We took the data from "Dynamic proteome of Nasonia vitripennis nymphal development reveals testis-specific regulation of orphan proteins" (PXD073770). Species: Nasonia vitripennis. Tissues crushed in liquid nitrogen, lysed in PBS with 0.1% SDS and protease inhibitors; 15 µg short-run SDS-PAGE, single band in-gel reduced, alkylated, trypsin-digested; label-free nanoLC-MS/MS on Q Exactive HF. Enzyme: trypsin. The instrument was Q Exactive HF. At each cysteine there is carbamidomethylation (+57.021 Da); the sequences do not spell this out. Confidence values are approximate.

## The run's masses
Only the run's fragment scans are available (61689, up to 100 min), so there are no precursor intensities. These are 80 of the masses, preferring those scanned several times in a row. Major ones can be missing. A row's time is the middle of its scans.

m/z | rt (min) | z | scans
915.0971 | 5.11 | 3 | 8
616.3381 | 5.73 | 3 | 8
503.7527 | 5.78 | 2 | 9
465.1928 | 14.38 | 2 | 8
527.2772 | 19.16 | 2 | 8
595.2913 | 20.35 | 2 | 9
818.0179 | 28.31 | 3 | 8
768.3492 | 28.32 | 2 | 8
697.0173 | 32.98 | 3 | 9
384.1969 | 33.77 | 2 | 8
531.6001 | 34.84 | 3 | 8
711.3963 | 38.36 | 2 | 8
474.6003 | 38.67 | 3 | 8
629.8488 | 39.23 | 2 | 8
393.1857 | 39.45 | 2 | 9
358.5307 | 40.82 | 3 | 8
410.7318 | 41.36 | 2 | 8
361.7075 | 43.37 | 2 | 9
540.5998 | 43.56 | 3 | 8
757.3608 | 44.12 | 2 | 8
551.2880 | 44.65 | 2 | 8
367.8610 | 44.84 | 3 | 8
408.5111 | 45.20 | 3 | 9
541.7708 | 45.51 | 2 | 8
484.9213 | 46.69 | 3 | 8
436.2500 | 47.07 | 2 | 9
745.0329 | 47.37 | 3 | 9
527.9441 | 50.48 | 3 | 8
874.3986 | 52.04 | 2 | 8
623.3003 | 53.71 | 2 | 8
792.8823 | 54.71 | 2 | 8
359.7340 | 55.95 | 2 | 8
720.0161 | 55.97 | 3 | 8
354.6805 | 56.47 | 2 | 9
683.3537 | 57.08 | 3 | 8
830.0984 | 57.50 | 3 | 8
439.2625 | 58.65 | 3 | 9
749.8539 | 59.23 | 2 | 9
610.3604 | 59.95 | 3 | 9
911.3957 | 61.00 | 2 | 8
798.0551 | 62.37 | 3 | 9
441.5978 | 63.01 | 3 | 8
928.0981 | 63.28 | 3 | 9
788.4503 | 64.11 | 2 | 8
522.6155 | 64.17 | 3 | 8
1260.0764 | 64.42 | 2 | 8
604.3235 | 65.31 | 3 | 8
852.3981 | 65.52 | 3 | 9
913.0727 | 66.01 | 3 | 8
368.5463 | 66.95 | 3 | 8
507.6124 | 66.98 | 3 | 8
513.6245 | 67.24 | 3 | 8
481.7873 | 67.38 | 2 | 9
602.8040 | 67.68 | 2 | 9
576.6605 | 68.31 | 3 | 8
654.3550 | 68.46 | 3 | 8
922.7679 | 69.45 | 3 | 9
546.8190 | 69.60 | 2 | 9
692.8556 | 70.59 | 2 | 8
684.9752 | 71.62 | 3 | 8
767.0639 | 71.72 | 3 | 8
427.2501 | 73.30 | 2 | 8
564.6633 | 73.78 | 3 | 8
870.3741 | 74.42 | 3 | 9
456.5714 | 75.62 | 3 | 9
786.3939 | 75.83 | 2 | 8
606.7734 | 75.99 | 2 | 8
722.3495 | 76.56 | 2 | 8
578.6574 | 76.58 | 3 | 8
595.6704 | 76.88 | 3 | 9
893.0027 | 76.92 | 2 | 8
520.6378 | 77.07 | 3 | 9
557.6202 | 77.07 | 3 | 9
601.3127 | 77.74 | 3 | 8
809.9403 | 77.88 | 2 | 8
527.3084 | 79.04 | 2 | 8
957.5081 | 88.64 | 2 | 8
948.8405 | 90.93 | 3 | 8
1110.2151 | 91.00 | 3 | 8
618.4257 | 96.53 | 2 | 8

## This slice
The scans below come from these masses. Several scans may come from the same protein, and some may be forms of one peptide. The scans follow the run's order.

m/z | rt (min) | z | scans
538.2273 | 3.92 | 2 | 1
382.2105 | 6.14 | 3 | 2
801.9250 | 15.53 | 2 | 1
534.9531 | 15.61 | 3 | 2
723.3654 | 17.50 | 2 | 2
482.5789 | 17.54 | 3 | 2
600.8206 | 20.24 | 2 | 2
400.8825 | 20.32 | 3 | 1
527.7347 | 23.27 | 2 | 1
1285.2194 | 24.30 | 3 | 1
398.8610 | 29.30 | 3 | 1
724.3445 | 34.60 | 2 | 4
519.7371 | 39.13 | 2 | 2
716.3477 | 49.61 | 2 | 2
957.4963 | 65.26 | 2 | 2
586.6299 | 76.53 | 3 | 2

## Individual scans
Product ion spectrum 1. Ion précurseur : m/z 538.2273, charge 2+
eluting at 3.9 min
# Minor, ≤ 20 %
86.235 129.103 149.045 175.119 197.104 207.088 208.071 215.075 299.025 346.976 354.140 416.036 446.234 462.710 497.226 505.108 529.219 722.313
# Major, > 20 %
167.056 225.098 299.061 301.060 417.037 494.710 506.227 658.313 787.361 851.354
Interpreted peaks:
175.119  y_1
197.104  a_2
207.088  b_2-H2O
225.098  b_2
354.140  b_3
446.234  y_4
462.710  y_8-CH4SO 2+
494.710  y_8 2+
506.227  precursor-CH4SO 2+
529.219  precursor-H2O 2+
658.313  y_6-CH4SO
722.313  y_6
787.361  y_7-CH4SO
851.354  y_7
Match: SHEM(+15.99)EAAER
Probability: 0.99
Alternative assignments: nothing close
Protein: Moesin/ezrin/radixin homolog 1 (A0A7M7QEG5)

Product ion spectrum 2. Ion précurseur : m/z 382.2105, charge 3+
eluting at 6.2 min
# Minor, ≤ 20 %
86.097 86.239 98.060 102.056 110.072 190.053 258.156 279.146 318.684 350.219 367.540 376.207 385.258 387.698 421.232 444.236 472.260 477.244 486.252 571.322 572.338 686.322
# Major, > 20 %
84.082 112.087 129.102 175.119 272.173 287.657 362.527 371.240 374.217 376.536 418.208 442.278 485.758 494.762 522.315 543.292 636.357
Interpreted peaks:
86.097  immonium L/I
102.056  immonium E
112.087  immonium R-NH3
175.119  y_1
258.156  b_2
279.146  y_4-NH3 2+
287.657  y_4 2+
371.240  b_3
376.207  precursor-H2O 3+
376.536  precursor-NH3 3+
387.698  y_6 2+
418.208  y_3
421.232  b_7 2+
442.278  b_4
444.236  y_7 2+
477.244  b_8-NH3 2+
485.758  b_8 2+
486.252  y_8-NH3 2+
494.762  y_8 2+
571.322  b_5
686.322  y_5-NH3
Match: RTLAERNER
Probability: 0.99
Alternative assignments: nothing close
Protein: Moesin/ezrin/radixin homolog 1 (A0A7M7QEG5)

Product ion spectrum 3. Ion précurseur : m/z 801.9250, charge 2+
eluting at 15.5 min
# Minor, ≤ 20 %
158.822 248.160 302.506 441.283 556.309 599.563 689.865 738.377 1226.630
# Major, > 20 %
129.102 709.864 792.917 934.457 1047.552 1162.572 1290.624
Interpreted peaks:
129.102  y_1-H2O
248.160  y_2
441.283  b_4
556.309  b_5
709.864  y_12 2+
792.917  precursor-H2O 2+
934.457  y_8
1047.552  y_9
1162.572  y_10
1290.624  y_11
Match: ALKQDLAQSRDETK
Probability: 0.99
Alternative assignments: nothing close
Protein: Moesin/ezrin/radixin homolog 1 (A0A7M7QEG5)

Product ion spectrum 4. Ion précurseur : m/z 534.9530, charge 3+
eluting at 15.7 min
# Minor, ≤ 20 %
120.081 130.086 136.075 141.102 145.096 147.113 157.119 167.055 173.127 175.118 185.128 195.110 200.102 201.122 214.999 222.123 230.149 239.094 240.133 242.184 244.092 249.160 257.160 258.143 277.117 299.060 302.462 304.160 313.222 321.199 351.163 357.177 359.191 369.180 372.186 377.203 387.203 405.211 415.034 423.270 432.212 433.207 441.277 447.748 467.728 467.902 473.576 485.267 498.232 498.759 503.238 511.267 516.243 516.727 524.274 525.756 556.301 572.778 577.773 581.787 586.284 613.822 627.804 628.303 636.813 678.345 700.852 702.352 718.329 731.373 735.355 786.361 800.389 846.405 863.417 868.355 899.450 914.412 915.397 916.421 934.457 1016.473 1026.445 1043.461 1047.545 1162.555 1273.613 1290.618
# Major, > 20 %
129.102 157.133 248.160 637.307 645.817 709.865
Same neutral mass as scan 3, at another charge and at about the same time. Recurring here: that scan's b_4, b_5, y_2, y_8, y_9, y_10, y_11 and y_12 2+.
Interpreted peaks:
129.102  y_1-H2O
130.086  y_1-NH3
147.113  y_1
157.133  a_2
185.128  b_2
200.102  int(AQ)
230.149  y_2-H2O
242.184  int(LK)
244.092  int(QD)
248.160  y_2
257.160  int(KQ)
313.222  b_3
357.177  int(QDL)
359.191  y_3-H2O
372.186  int(KQD)
377.203  y_3
423.270  b_4-H2O
432.212  y_7 2+
441.277  b_4
467.728  y_8 2+
473.576  y_12 3+
485.267  int(LKQD)
524.274  y_9 2+
556.301  b_5
572.778  y_10-H2O 2+
581.787  y_10 2+
613.822  b_11 2+
636.813  y_11-H2O 2+
637.307  y_11-NH3 2+
645.817  y_11 2+
678.345  b_12 2+
700.852  y_12-H2O 2+
709.865  y_12 2+
718.329  y_6-NH3
735.355  y_6
846.405  y_7-NH3
863.417  y_7
934.457  y_8
1047.545  y_9
1162.555  y_10
1273.613  y_11-NH3
1290.618  y_11
Match: ALKQDLAQSRDETK
Probability: 0.99
Alternative assignments: nothing close
Protein: Moesin/ezrin/radixin homolog 1 (A0A7M7QEG5)

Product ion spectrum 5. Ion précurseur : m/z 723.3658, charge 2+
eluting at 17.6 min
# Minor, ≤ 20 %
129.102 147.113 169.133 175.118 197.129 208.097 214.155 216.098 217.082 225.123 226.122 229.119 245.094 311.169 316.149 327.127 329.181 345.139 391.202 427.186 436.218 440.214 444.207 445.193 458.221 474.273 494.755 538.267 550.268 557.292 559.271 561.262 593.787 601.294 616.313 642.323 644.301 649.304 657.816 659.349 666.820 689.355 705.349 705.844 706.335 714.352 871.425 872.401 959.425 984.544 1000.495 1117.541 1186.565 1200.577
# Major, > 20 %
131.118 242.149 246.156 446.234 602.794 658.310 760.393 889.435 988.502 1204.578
Interpreted peaks:
175.118  y_1
214.155  a_2
216.098  int(QS)
217.082  int(SE)
225.123  b_2-NH3
229.119  int(EV)
242.149  b_2
246.156  y_2
311.169  b_3-H2O
316.149  int(SEV)
327.127  int(QSE-H2O)
329.181  b_3
345.139  int(QSE)
436.218  y_8-H2O 2+
440.214  b_4-H2O
444.207  int(QSEV)
445.193  int(SEVE)
446.234  y_4
458.221  b_4
494.755  y_9 2+
550.268  y_10-H2O 2+
557.292  b_5
559.271  y_10 2+
561.262  y_5
593.787  y_11-H2O 2+
602.794  y_11 2+
657.816  y_12-H2O 2+
658.310  y_12-NH3 2+
666.820  y_12 2+
689.355  y_6
714.352  precursor-H2O 2+
760.393  y_7
871.425  y_8-H2O
872.401  y_8-NH3
889.435  y_8
988.502  y_9
1000.495  b_9
1117.541  y_10
1186.565  y_11-H2O
1200.577  b_11
1204.578  y_11
Match: IQSEVEAKDAEAR
Probability: 0.99
Alternative assignments: nothing close
Protein: Moesin/ezrin/radixin homolog 1 (A0A7M7QEG5)

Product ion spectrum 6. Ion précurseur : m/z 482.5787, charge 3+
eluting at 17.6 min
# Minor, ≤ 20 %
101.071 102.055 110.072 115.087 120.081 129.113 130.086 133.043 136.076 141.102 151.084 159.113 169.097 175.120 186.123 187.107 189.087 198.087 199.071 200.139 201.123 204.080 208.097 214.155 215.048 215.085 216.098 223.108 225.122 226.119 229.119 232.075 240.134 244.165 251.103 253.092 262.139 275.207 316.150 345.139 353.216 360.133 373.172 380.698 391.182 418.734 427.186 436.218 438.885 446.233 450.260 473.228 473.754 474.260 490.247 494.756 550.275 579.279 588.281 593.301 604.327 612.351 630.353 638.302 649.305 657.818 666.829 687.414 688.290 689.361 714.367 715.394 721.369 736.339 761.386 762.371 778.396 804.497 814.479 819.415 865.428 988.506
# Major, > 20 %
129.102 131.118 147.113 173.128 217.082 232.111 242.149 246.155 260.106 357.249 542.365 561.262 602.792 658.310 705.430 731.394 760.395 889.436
The same neutral mass as scan 5, in a different charge state and at about the same time. Shared peaks include scan 5's y_5, y_6, y_7, y_8, y_9, y_9 2+, y_11 2+ and y_12 2+.
Interpreted peaks:
101.071  immonium Q
102.055  immonium E
129.113  immonium R
175.120  y_1
214.155  a_2
225.122  b_2-NH3
242.149  b_2
246.155  y_2
316.150  int(SEV)
345.139  int(QSE)
380.698  y_7 2+
436.218  y_8-H2O 2+
446.233  y_4
494.756  y_9 2+
550.275  y_10-H2O 2+
561.262  y_5
602.792  y_11 2+
657.818  y_12-H2O 2+
658.310  y_12-NH3 2+
666.829  y_12 2+
689.361  y_6
760.395  y_7
889.436  y_8
988.506  y_9
Match: IQSEVEAKDAEAR
Probability: 0.99
Alternative assignments: nothing close
Protein: Moesin/ezrin/radixin homolog 1 (A0A7M7QEG5)

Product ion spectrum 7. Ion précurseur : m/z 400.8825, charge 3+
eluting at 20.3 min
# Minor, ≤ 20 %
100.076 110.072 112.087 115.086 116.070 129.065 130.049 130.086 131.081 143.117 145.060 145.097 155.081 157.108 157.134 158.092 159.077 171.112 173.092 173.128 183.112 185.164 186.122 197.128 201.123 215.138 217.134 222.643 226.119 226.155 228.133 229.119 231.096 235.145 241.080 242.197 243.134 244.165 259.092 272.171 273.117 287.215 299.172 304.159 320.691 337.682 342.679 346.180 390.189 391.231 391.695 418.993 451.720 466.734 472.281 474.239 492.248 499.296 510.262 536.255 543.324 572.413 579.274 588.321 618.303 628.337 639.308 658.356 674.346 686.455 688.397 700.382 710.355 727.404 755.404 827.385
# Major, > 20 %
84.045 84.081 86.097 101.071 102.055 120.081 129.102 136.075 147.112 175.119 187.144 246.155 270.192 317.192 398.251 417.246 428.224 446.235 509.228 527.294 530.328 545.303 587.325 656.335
Interpreted peaks:
84.045  immonium E-H2O
86.097  immonium L/I
101.071  immonium Q
102.055  immonium E
112.087  immonium R-NH3
157.108  y_1-H2O
158.092  y_1-NH3
175.119  y_1
201.123  int(EV-CO)
229.119  int(EV)
231.096  int(EE-CO)
241.080  int(EE-H2O)
242.197  a_2
246.155  y_2
259.092  int(EE)
270.192  b_2
317.192  y_3
398.251  b_3
428.224  y_4-H2O
446.235  y_4
499.296  a_4
510.262  b_4-NH3
527.294  b_4
545.303  y_5
628.337  a_5
639.308  b_5-NH3
656.335  b_5
674.346  y_6
727.404  a_6
755.404  b_6
Match: RLQEEVEAAR
Probability: 0.99
Alternative assignments: nothing close
Protein: Moesin/ezrin/radixin homolog 1 (A0A7M7QEG5)

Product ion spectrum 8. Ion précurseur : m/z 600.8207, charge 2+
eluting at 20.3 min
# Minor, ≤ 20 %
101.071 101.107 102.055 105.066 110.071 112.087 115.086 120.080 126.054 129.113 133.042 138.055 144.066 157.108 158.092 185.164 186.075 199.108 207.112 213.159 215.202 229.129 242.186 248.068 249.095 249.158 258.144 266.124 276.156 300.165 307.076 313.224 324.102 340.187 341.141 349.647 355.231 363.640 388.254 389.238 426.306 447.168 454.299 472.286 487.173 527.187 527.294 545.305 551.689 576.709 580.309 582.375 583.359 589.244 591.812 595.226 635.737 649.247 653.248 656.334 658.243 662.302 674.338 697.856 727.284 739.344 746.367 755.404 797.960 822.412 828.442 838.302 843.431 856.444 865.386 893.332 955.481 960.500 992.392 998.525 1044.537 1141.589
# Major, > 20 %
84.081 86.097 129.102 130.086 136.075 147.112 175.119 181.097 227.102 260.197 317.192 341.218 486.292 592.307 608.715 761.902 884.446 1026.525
The same neutral mass as scan 7, in a different charge state and at about the same time. The peaks in common include that scan's b_4, b_5, b_6, y_1, y_3, y_5 and y_6.
Interpreted peaks:
86.097  immonium L/I
101.071  immonium Q
102.055  immonium E
112.087  immonium R-NH3
129.113  a_1
157.108  y_1-H2O
158.092  y_1-NH3
175.119  y_1
229.129  y_2-NH3
300.165  y_3-NH3
317.192  y_3
527.294  b_4
545.305  y_5
591.812  precursor-H2O 2+
592.307  precursor-NH3 2+
656.334  b_5
674.338  y_6
755.404  b_6
884.446  b_7
955.481  b_8
998.525  a_9
1026.525  b_9
1044.537  y_9
Match: RLQEEVEAAR
Probability: 0.99
Alternative assignments: nothing close
Protein: Moesin/ezrin/radixin homolog 1 (A0A7M7QEG5)

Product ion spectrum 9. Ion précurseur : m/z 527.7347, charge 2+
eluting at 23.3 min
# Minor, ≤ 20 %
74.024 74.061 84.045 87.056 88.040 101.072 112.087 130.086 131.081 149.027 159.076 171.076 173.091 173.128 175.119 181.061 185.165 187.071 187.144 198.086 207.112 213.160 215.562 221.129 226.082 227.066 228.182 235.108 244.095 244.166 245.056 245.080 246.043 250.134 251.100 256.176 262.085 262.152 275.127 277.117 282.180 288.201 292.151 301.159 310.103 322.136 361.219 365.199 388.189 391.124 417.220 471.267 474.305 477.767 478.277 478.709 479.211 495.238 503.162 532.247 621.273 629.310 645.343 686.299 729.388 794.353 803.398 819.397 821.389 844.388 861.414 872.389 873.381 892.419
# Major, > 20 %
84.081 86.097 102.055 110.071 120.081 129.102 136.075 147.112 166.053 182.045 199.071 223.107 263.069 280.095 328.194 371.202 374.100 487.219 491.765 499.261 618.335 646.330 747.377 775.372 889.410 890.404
Interpreted peaks:
84.045  immonium E-H2O
87.056  immonium N
88.040  immonium D
101.072  immonium Q
102.055  immonium E
112.087  immonium R-NH3
120.081  immonium F
166.053  y_1
228.182  a_2
250.134  b_4 2+
256.176  b_2
262.085  y_2-H2O
263.069  y_2-NH3
280.095  y_2
371.202  b_3
388.189  b_6 2+
391.124  y_3-H2O
471.267  a_4
499.261  b_4
618.335  a_5
646.330  b_5
747.377  a_6
775.372  b_6
861.414  a_7
872.389  b_7-NH3
889.410  b_7
Match: RVDQFENM(+15.99)
Probability: 0.99
Alternative assignments: nothing close
Protein: Moesin/ezrin/radixin homolog 1 (A0A7M7QEG5)

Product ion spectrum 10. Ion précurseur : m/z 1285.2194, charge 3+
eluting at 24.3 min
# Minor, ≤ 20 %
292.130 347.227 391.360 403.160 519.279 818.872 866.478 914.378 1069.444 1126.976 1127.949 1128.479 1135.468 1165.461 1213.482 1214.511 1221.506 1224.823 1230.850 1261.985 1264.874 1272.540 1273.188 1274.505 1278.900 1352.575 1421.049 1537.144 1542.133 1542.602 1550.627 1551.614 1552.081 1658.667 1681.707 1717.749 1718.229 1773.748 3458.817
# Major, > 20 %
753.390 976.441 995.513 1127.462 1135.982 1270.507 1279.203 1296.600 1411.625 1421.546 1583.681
Interpreted peaks:
292.130  b_2
347.227  y_3
403.160  b_3-NH3
519.279  y_5
753.390  y_7
818.872  b_14-NH3 2+
866.478  y_8
914.378  y_17 2+
995.513  y_9
1069.444  b_18-NH3 2+
1126.976  b_19-NH3 2+
1135.468  b_19 2+
1214.511  y_22 2+
1221.506  b_21 2+
1270.507  b_22-NH3 2+
1274.505  y_23-NH3 2+
1278.900  precursor-H2O 3+
1279.203  precursor-NH3 3+
1296.600  y_12
1411.625  y_13
1421.049  b_25-NH3 2+
1421.546  b_25-NH3 2+ isotope
1537.144  y_27 2+
1542.133  b_27-NH3 2+
1550.627  b_27 2+
1583.681  y_15
1658.667  b_29-H2O 2+
1681.707  y_30 2+
Match: QYQASTTPHHHHVEENEEDGDDGEDEIPHGDVTK at M+1
Probability: 0.90
Alternative assignments: nothing close
Protein: Moesin/ezrin/radixin homolog 1 (A0A7M7QEG5)

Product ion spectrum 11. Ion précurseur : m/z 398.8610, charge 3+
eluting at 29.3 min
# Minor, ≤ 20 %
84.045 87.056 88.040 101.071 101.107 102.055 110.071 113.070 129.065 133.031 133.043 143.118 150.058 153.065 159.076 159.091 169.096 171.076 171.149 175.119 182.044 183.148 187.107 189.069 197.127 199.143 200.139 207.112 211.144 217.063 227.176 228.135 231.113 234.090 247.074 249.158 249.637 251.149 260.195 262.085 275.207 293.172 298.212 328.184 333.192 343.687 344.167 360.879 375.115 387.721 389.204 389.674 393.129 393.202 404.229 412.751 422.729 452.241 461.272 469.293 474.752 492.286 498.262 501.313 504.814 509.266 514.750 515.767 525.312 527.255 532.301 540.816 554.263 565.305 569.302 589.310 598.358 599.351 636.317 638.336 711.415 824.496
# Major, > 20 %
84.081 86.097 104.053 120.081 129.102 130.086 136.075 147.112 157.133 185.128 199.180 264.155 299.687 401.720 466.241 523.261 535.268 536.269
Interpreted peaks:
84.045  immonium E-H2O
87.056  immonium N
88.040  immonium D
101.071  immonium Q
102.055  immonium E
104.053  immonium M
120.081  immonium F
150.058  y_1
247.074  y_2-NH3
264.155  b_4 2+
328.184  b_5 2+
393.202  b_6-NH3 2+
401.720  b_6 2+
466.241  b_7 2+
514.750  b_8-NH3 2+
523.261  b_8 2+
638.336  b_5-NH3
Match: RRVDQFENM
Probability: 0.99
Alternative assignments: nothing close
Protein: Moesin/ezrin/radixin homolog 1 (A0A7M7QEG5)

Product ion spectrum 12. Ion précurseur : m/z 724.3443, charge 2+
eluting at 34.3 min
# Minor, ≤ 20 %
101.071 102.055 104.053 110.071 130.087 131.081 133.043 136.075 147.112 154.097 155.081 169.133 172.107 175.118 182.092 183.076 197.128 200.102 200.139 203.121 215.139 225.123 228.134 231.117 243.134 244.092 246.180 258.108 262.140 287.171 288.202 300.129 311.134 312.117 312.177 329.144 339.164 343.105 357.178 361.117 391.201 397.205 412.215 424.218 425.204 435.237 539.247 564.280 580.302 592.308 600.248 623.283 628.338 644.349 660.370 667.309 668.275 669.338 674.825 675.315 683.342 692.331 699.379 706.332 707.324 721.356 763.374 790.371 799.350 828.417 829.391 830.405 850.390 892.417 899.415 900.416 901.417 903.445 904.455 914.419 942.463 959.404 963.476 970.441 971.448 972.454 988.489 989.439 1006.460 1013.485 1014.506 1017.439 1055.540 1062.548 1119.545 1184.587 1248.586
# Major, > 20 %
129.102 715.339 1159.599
Interpreted peaks:
101.071  a_1
102.055  immonium E
104.053  immonium M
172.107  a_2
175.118  y_1
182.092  b_2-H2O
183.076  b_2-NH3
200.102  b_2
288.202  y_2
311.134  b_3-H2O
312.117  b_3-NH3
329.144  b_3
339.164  int(ELN-H2O)
357.178  int(ELN)
424.218  b_4-H2O
425.204  b_4-NH3
435.237  y_3
539.247  b_5-NH3
564.280  y_4
628.338  y_5-CH4SO
667.309  b_6-H2O
675.315  y_5-NH3
692.331  y_5
699.379  y_6-CH4SO
715.339  precursor-H2O 2+
763.374  y_6
828.417  y_7-CH4SO
892.417  y_7
942.463  y_8-CH4SO
989.439  y_8-NH3
1006.460  y_8
1055.540  y_9-CH4SO
1119.545  y_9
1184.587  y_10-CH4SO
1248.586  y_10
Match: QAELNEAQEM(+15.99)IR
Probability: 0.99
Alternative assignments: nothing close
Protein: Moesin/ezrin/radixin homolog 1 (A0A7M7QEG5)

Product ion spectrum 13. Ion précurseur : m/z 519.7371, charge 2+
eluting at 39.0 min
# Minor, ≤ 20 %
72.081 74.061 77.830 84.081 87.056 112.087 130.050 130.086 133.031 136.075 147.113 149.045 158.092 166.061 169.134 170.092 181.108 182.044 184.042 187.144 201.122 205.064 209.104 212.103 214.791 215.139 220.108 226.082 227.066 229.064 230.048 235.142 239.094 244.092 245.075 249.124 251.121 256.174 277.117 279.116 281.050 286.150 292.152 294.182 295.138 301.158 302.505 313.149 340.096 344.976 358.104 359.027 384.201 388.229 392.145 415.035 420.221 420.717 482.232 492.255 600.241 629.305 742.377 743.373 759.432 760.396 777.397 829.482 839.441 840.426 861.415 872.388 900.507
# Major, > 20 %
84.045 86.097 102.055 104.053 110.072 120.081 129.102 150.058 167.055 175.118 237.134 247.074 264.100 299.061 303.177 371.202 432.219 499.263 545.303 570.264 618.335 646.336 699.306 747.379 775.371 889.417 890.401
Against scan 9, this peptide measures about 16.00 Da lighter. Shared peaks include scan 9's b_2, b_3, b_4, b_5, b_6 and b_7. Moved by the same mass: that scan's y_1 to 150.058, y_2 to 264.100.
Interpreted peaks:
72.081  immonium V
84.045  immonium E-H2O
87.056  immonium N
102.055  immonium E
104.053  immonium M
112.087  immonium R-NH3
120.081  immonium F
150.058  y_1
247.074  y_2-NH3
256.174  b_2
264.100  y_2
371.202  b_3
482.232  b_4-NH3
499.263  b_4
618.335  a_5
629.305  b_5-NH3
646.336  b_5
747.379  a_6
775.371  b_6
861.415  a_7
872.388  b_7-NH3
889.417  b_7
Match: RVDQFENM
Probability: 0.99
Alternative assignments: nothing close
Protein: Moesin/ezrin/radixin homolog 1 (A0A7M7QEG5)
Likely co-fragmented peptide: VHFDAEPNTLEQR, charge 3, m/z 519.25; its peaks: y_1 175.118, b_2 237.134, y_2 303.177, b_3 384.201, y_3 432.219, y_4 545.303, b_5 570.264, b_6 699.306, y_6 760.396

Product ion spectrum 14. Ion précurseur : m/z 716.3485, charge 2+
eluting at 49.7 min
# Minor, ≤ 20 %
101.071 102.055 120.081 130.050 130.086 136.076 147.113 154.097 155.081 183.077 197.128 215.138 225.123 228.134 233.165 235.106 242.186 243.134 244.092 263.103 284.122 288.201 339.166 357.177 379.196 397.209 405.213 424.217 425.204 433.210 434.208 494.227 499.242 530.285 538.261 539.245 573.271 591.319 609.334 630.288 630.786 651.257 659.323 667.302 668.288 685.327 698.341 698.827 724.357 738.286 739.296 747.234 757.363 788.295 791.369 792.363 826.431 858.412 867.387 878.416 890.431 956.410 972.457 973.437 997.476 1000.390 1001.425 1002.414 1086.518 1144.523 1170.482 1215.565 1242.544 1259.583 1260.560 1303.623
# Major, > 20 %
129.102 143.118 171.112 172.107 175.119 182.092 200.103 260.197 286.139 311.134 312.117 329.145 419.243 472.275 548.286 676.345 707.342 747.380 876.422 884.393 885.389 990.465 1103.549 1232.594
Compared with scan 12, this peptide measures about 15.99 Da lighter. Shared peaks include scan 12's b_2, b_3, y_1 and y_2. Shifted by that mass: that scan's y_3 to 419.243, y_4 to 548.286, y_5 to 676.345, y_6 to 747.380, y_7 to 876.422.
Interpreted peaks:
101.071  a_1
102.055  immonium E
172.107  a_2
175.119  y_1
182.092  b_2-H2O
183.077  b_2-NH3
200.103  b_2
215.138  int(EL-CO)
225.123  int(EL-H2O)
228.134  int(LN)
243.134  int(EL)
244.092  int(NE)
288.201  y_2
311.134  b_3-H2O
312.117  b_3-NH3
329.145  b_3
339.166  int(ELN-H2O)
357.177  int(ELN)
419.243  y_3
424.217  b_4-H2O
425.204  b_4-NH3
538.261  b_5-H2O
539.245  b_5-NH3
548.286  y_4
659.323  y_5-NH3
667.302  b_6-H2O
668.288  b_6-NH3
676.345  y_5
707.342  precursor-H2O 2+
747.380  y_6
858.412  y_7-H2O
867.387  b_8-NH3
876.422  y_7
972.457  y_8-H2O
973.437  y_8-NH3
990.465  y_8
1086.518  y_9-NH3
1103.549  y_9
1215.565  y_10-NH3
1232.594  y_10
1303.623  y_11
Match: QAELNEAQEMIR
Probability: 0.99
Alternative assignments: nothing close
Protein: Moesin/ezrin/radixin homolog 1 (A0A7M7QEG5)
Likely co-fragmented peptide: AVDFICDHPDIK, charge 2, m/z 715.34; its peaks: y_1 147.113, b_2 171.112, y_2 260.197, b_3 286.139, b_4 433.210, y_4 472.275, y_5 609.334, y_6 724.357, y_7 884.393, y_8 997.476, b_10 1170.482

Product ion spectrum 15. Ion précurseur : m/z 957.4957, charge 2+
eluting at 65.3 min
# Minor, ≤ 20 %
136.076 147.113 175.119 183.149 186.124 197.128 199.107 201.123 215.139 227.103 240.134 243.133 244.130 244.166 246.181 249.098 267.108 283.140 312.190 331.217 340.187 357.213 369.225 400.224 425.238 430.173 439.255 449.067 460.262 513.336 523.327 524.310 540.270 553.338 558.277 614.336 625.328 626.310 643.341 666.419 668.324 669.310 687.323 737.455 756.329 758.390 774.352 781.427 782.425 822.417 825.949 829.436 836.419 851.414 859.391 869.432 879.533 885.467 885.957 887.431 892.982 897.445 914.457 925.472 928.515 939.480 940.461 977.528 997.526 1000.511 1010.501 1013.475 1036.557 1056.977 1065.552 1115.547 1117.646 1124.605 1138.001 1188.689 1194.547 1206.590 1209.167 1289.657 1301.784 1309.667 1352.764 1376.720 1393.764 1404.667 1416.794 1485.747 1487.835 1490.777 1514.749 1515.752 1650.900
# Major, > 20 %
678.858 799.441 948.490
Interpreted peaks:
175.119  y_1
201.123  int(VT)
215.139  a_2
243.133  b_2
331.217  y_2
340.187  int(PIE)
425.238  b_4-H2O
439.255  int(IIDP)
460.262  y_3
540.270  b_5-H2O
558.277  b_5
614.336  y_10 2+
625.328  int(PIEER)
669.310  b_6-H2O
678.858  y_11 2+
687.323  b_6
756.329  b_7-H2O
774.352  b_7
781.427  y_6-H2O
782.425  y_6-NH3
799.441  y_6
836.419  y_14 2+
869.432  b_8-H2O
887.431  b_8
892.982  y_15 2+
897.445  y_7-NH3
914.457  y_7
948.490  precursor-H2O 2+
1000.511  b_9
1115.547  b_10
Match: ELVTDESIIDPIEERR
Probability: 0.99
Alternative assignments: nothing close
Protein: Moesin/ezrin/radixin homolog 1 (A0A7M7QEG5)

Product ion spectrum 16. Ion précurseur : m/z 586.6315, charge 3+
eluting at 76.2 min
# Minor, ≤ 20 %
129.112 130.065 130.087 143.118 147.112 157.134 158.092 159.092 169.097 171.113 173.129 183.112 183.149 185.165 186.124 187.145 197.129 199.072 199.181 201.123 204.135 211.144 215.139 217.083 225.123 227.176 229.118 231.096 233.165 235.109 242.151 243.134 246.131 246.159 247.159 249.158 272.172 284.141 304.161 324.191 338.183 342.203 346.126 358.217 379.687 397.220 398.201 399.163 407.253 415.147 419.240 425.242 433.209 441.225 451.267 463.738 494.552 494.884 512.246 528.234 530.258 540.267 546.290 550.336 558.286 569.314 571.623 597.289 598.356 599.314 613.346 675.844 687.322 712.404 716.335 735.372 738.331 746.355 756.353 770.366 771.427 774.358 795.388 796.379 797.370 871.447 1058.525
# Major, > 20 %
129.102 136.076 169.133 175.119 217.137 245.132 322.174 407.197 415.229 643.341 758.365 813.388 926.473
Against scan 15, the neutral mass is about 156.10 Da lighter. Recurring here: scan 15's b_2, b_5, b_6, b_7 and y_1. Moved by the same mass: that scan's y_3 to 304.161 (y_2 here), y_6 to 643.341 (y_5 here), y_7 to 758.365 (y_6 here).
Interpreted peaks:
129.112  immonium R
158.092  y_1-NH3
175.119  y_1
215.139  a_2
225.123  b_2-H2O
243.134  b_2
304.161  y_2
322.174  y_5 2+
324.191  b_3-H2O
342.203  b_3
346.126  int(TDE)
379.687  y_6 2+
425.242  b_4-H2O
433.209  y_3
540.267  b_5-H2O
546.290  y_4
558.286  b_5
643.341  y_5
687.322  b_6
746.355  a_7
756.353  b_7-H2O
758.365  y_6
774.358  b_7
871.447  y_7
Match: ELVTDESIIDPIEER
Probability: 0.99
Alternative assignments: nothing close
Protein: Moesin/ezrin/radixin homolog 1 (A0A7M7QEG5)
Likely co-fragmented peptide: IMLPWDPNGK, charge 2, m/z 585.80; its peaks: y_1 147.112, y_2 204.135, b_2 245.132, b_3 358.217, y_4 415.229, y_5 530.258, y_6 716.335, y_7 813.388, y_8 926.473

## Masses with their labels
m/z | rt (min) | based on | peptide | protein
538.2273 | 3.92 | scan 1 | SHEM(+15.99)EAAER | Moesin/ezrin/radixin homolog 1 (A0A7M7QEG5)
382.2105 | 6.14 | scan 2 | RTLAERNER | Moesin/ezrin/radixin homolog 1 (A0A7M7QEG5)
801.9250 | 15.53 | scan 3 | ALKQDLAQSRDETK | Moesin/ezrin/radixin homolog 1 (A0A7M7QEG5)
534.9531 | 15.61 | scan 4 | ALKQDLAQSRDETK | Moesin/ezrin/radixin homolog 1 (A0A7M7QEG5)
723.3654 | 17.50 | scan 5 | IQSEVEAKDAEAR | Moesin/ezrin/radixin homolog 1 (A0A7M7QEG5)
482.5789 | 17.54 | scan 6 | IQSEVEAKDAEAR | Moesin/ezrin/radixin homolog 1 (A0A7M7QEG5)
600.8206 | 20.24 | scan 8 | RLQEEVEAAR | Moesin/ezrin/radixin homolog 1 (A0A7M7QEG5)
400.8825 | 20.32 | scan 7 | RLQEEVEAAR | Moesin/ezrin/radixin homolog 1 (A0A7M7QEG5)
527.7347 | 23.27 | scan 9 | RVDQFENM(+15.99) | Moesin/ezrin/radixin homolog 1 (A0A7M7QEG5)
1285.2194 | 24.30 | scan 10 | QYQASTTPHHHHVEENEEDGDDGEDEIPHGDVTK at M+1 | Moesin/ezrin/radixin homolog 1 (A0A7M7QEG5)
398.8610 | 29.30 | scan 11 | RRVDQFENM | Moesin/ezrin/radixin homolog 1 (A0A7M7QEG5)
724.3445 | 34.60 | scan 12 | QAELNEAQEM(+15.99)IR | Moesin/ezrin/radixin homolog 1 (A0A7M7QEG5)
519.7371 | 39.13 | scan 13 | RVDQFENM | Moesin/ezrin/radixin homolog 1 (A0A7M7QEG5)
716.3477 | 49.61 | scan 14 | QAELNEAQEMIR | Moesin/ezrin/radixin homolog 1 (A0A7M7QEG5)
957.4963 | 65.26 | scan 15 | ELVTDESIIDPIEERR | Moesin/ezrin/radixin homolog 1 (A0A7M7QEG5)
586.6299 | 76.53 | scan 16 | ELVTDESIIDPIEER | Moesin/ezrin/radixin homolog 1 (A0A7M7QEG5)

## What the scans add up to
- Scans 1, 2, 3, 4, 5, 6, 7, 8, 9, 10, 11, 12, 13, 14, 15 and 16: 11 peptides of Moesin/ezrin/radixin homolog 1 (A0A7M7QEG5). These scans cover residues 355-366, 399-407, 424-446, 455-512, 519-532 and 564-572 of its 572 residues.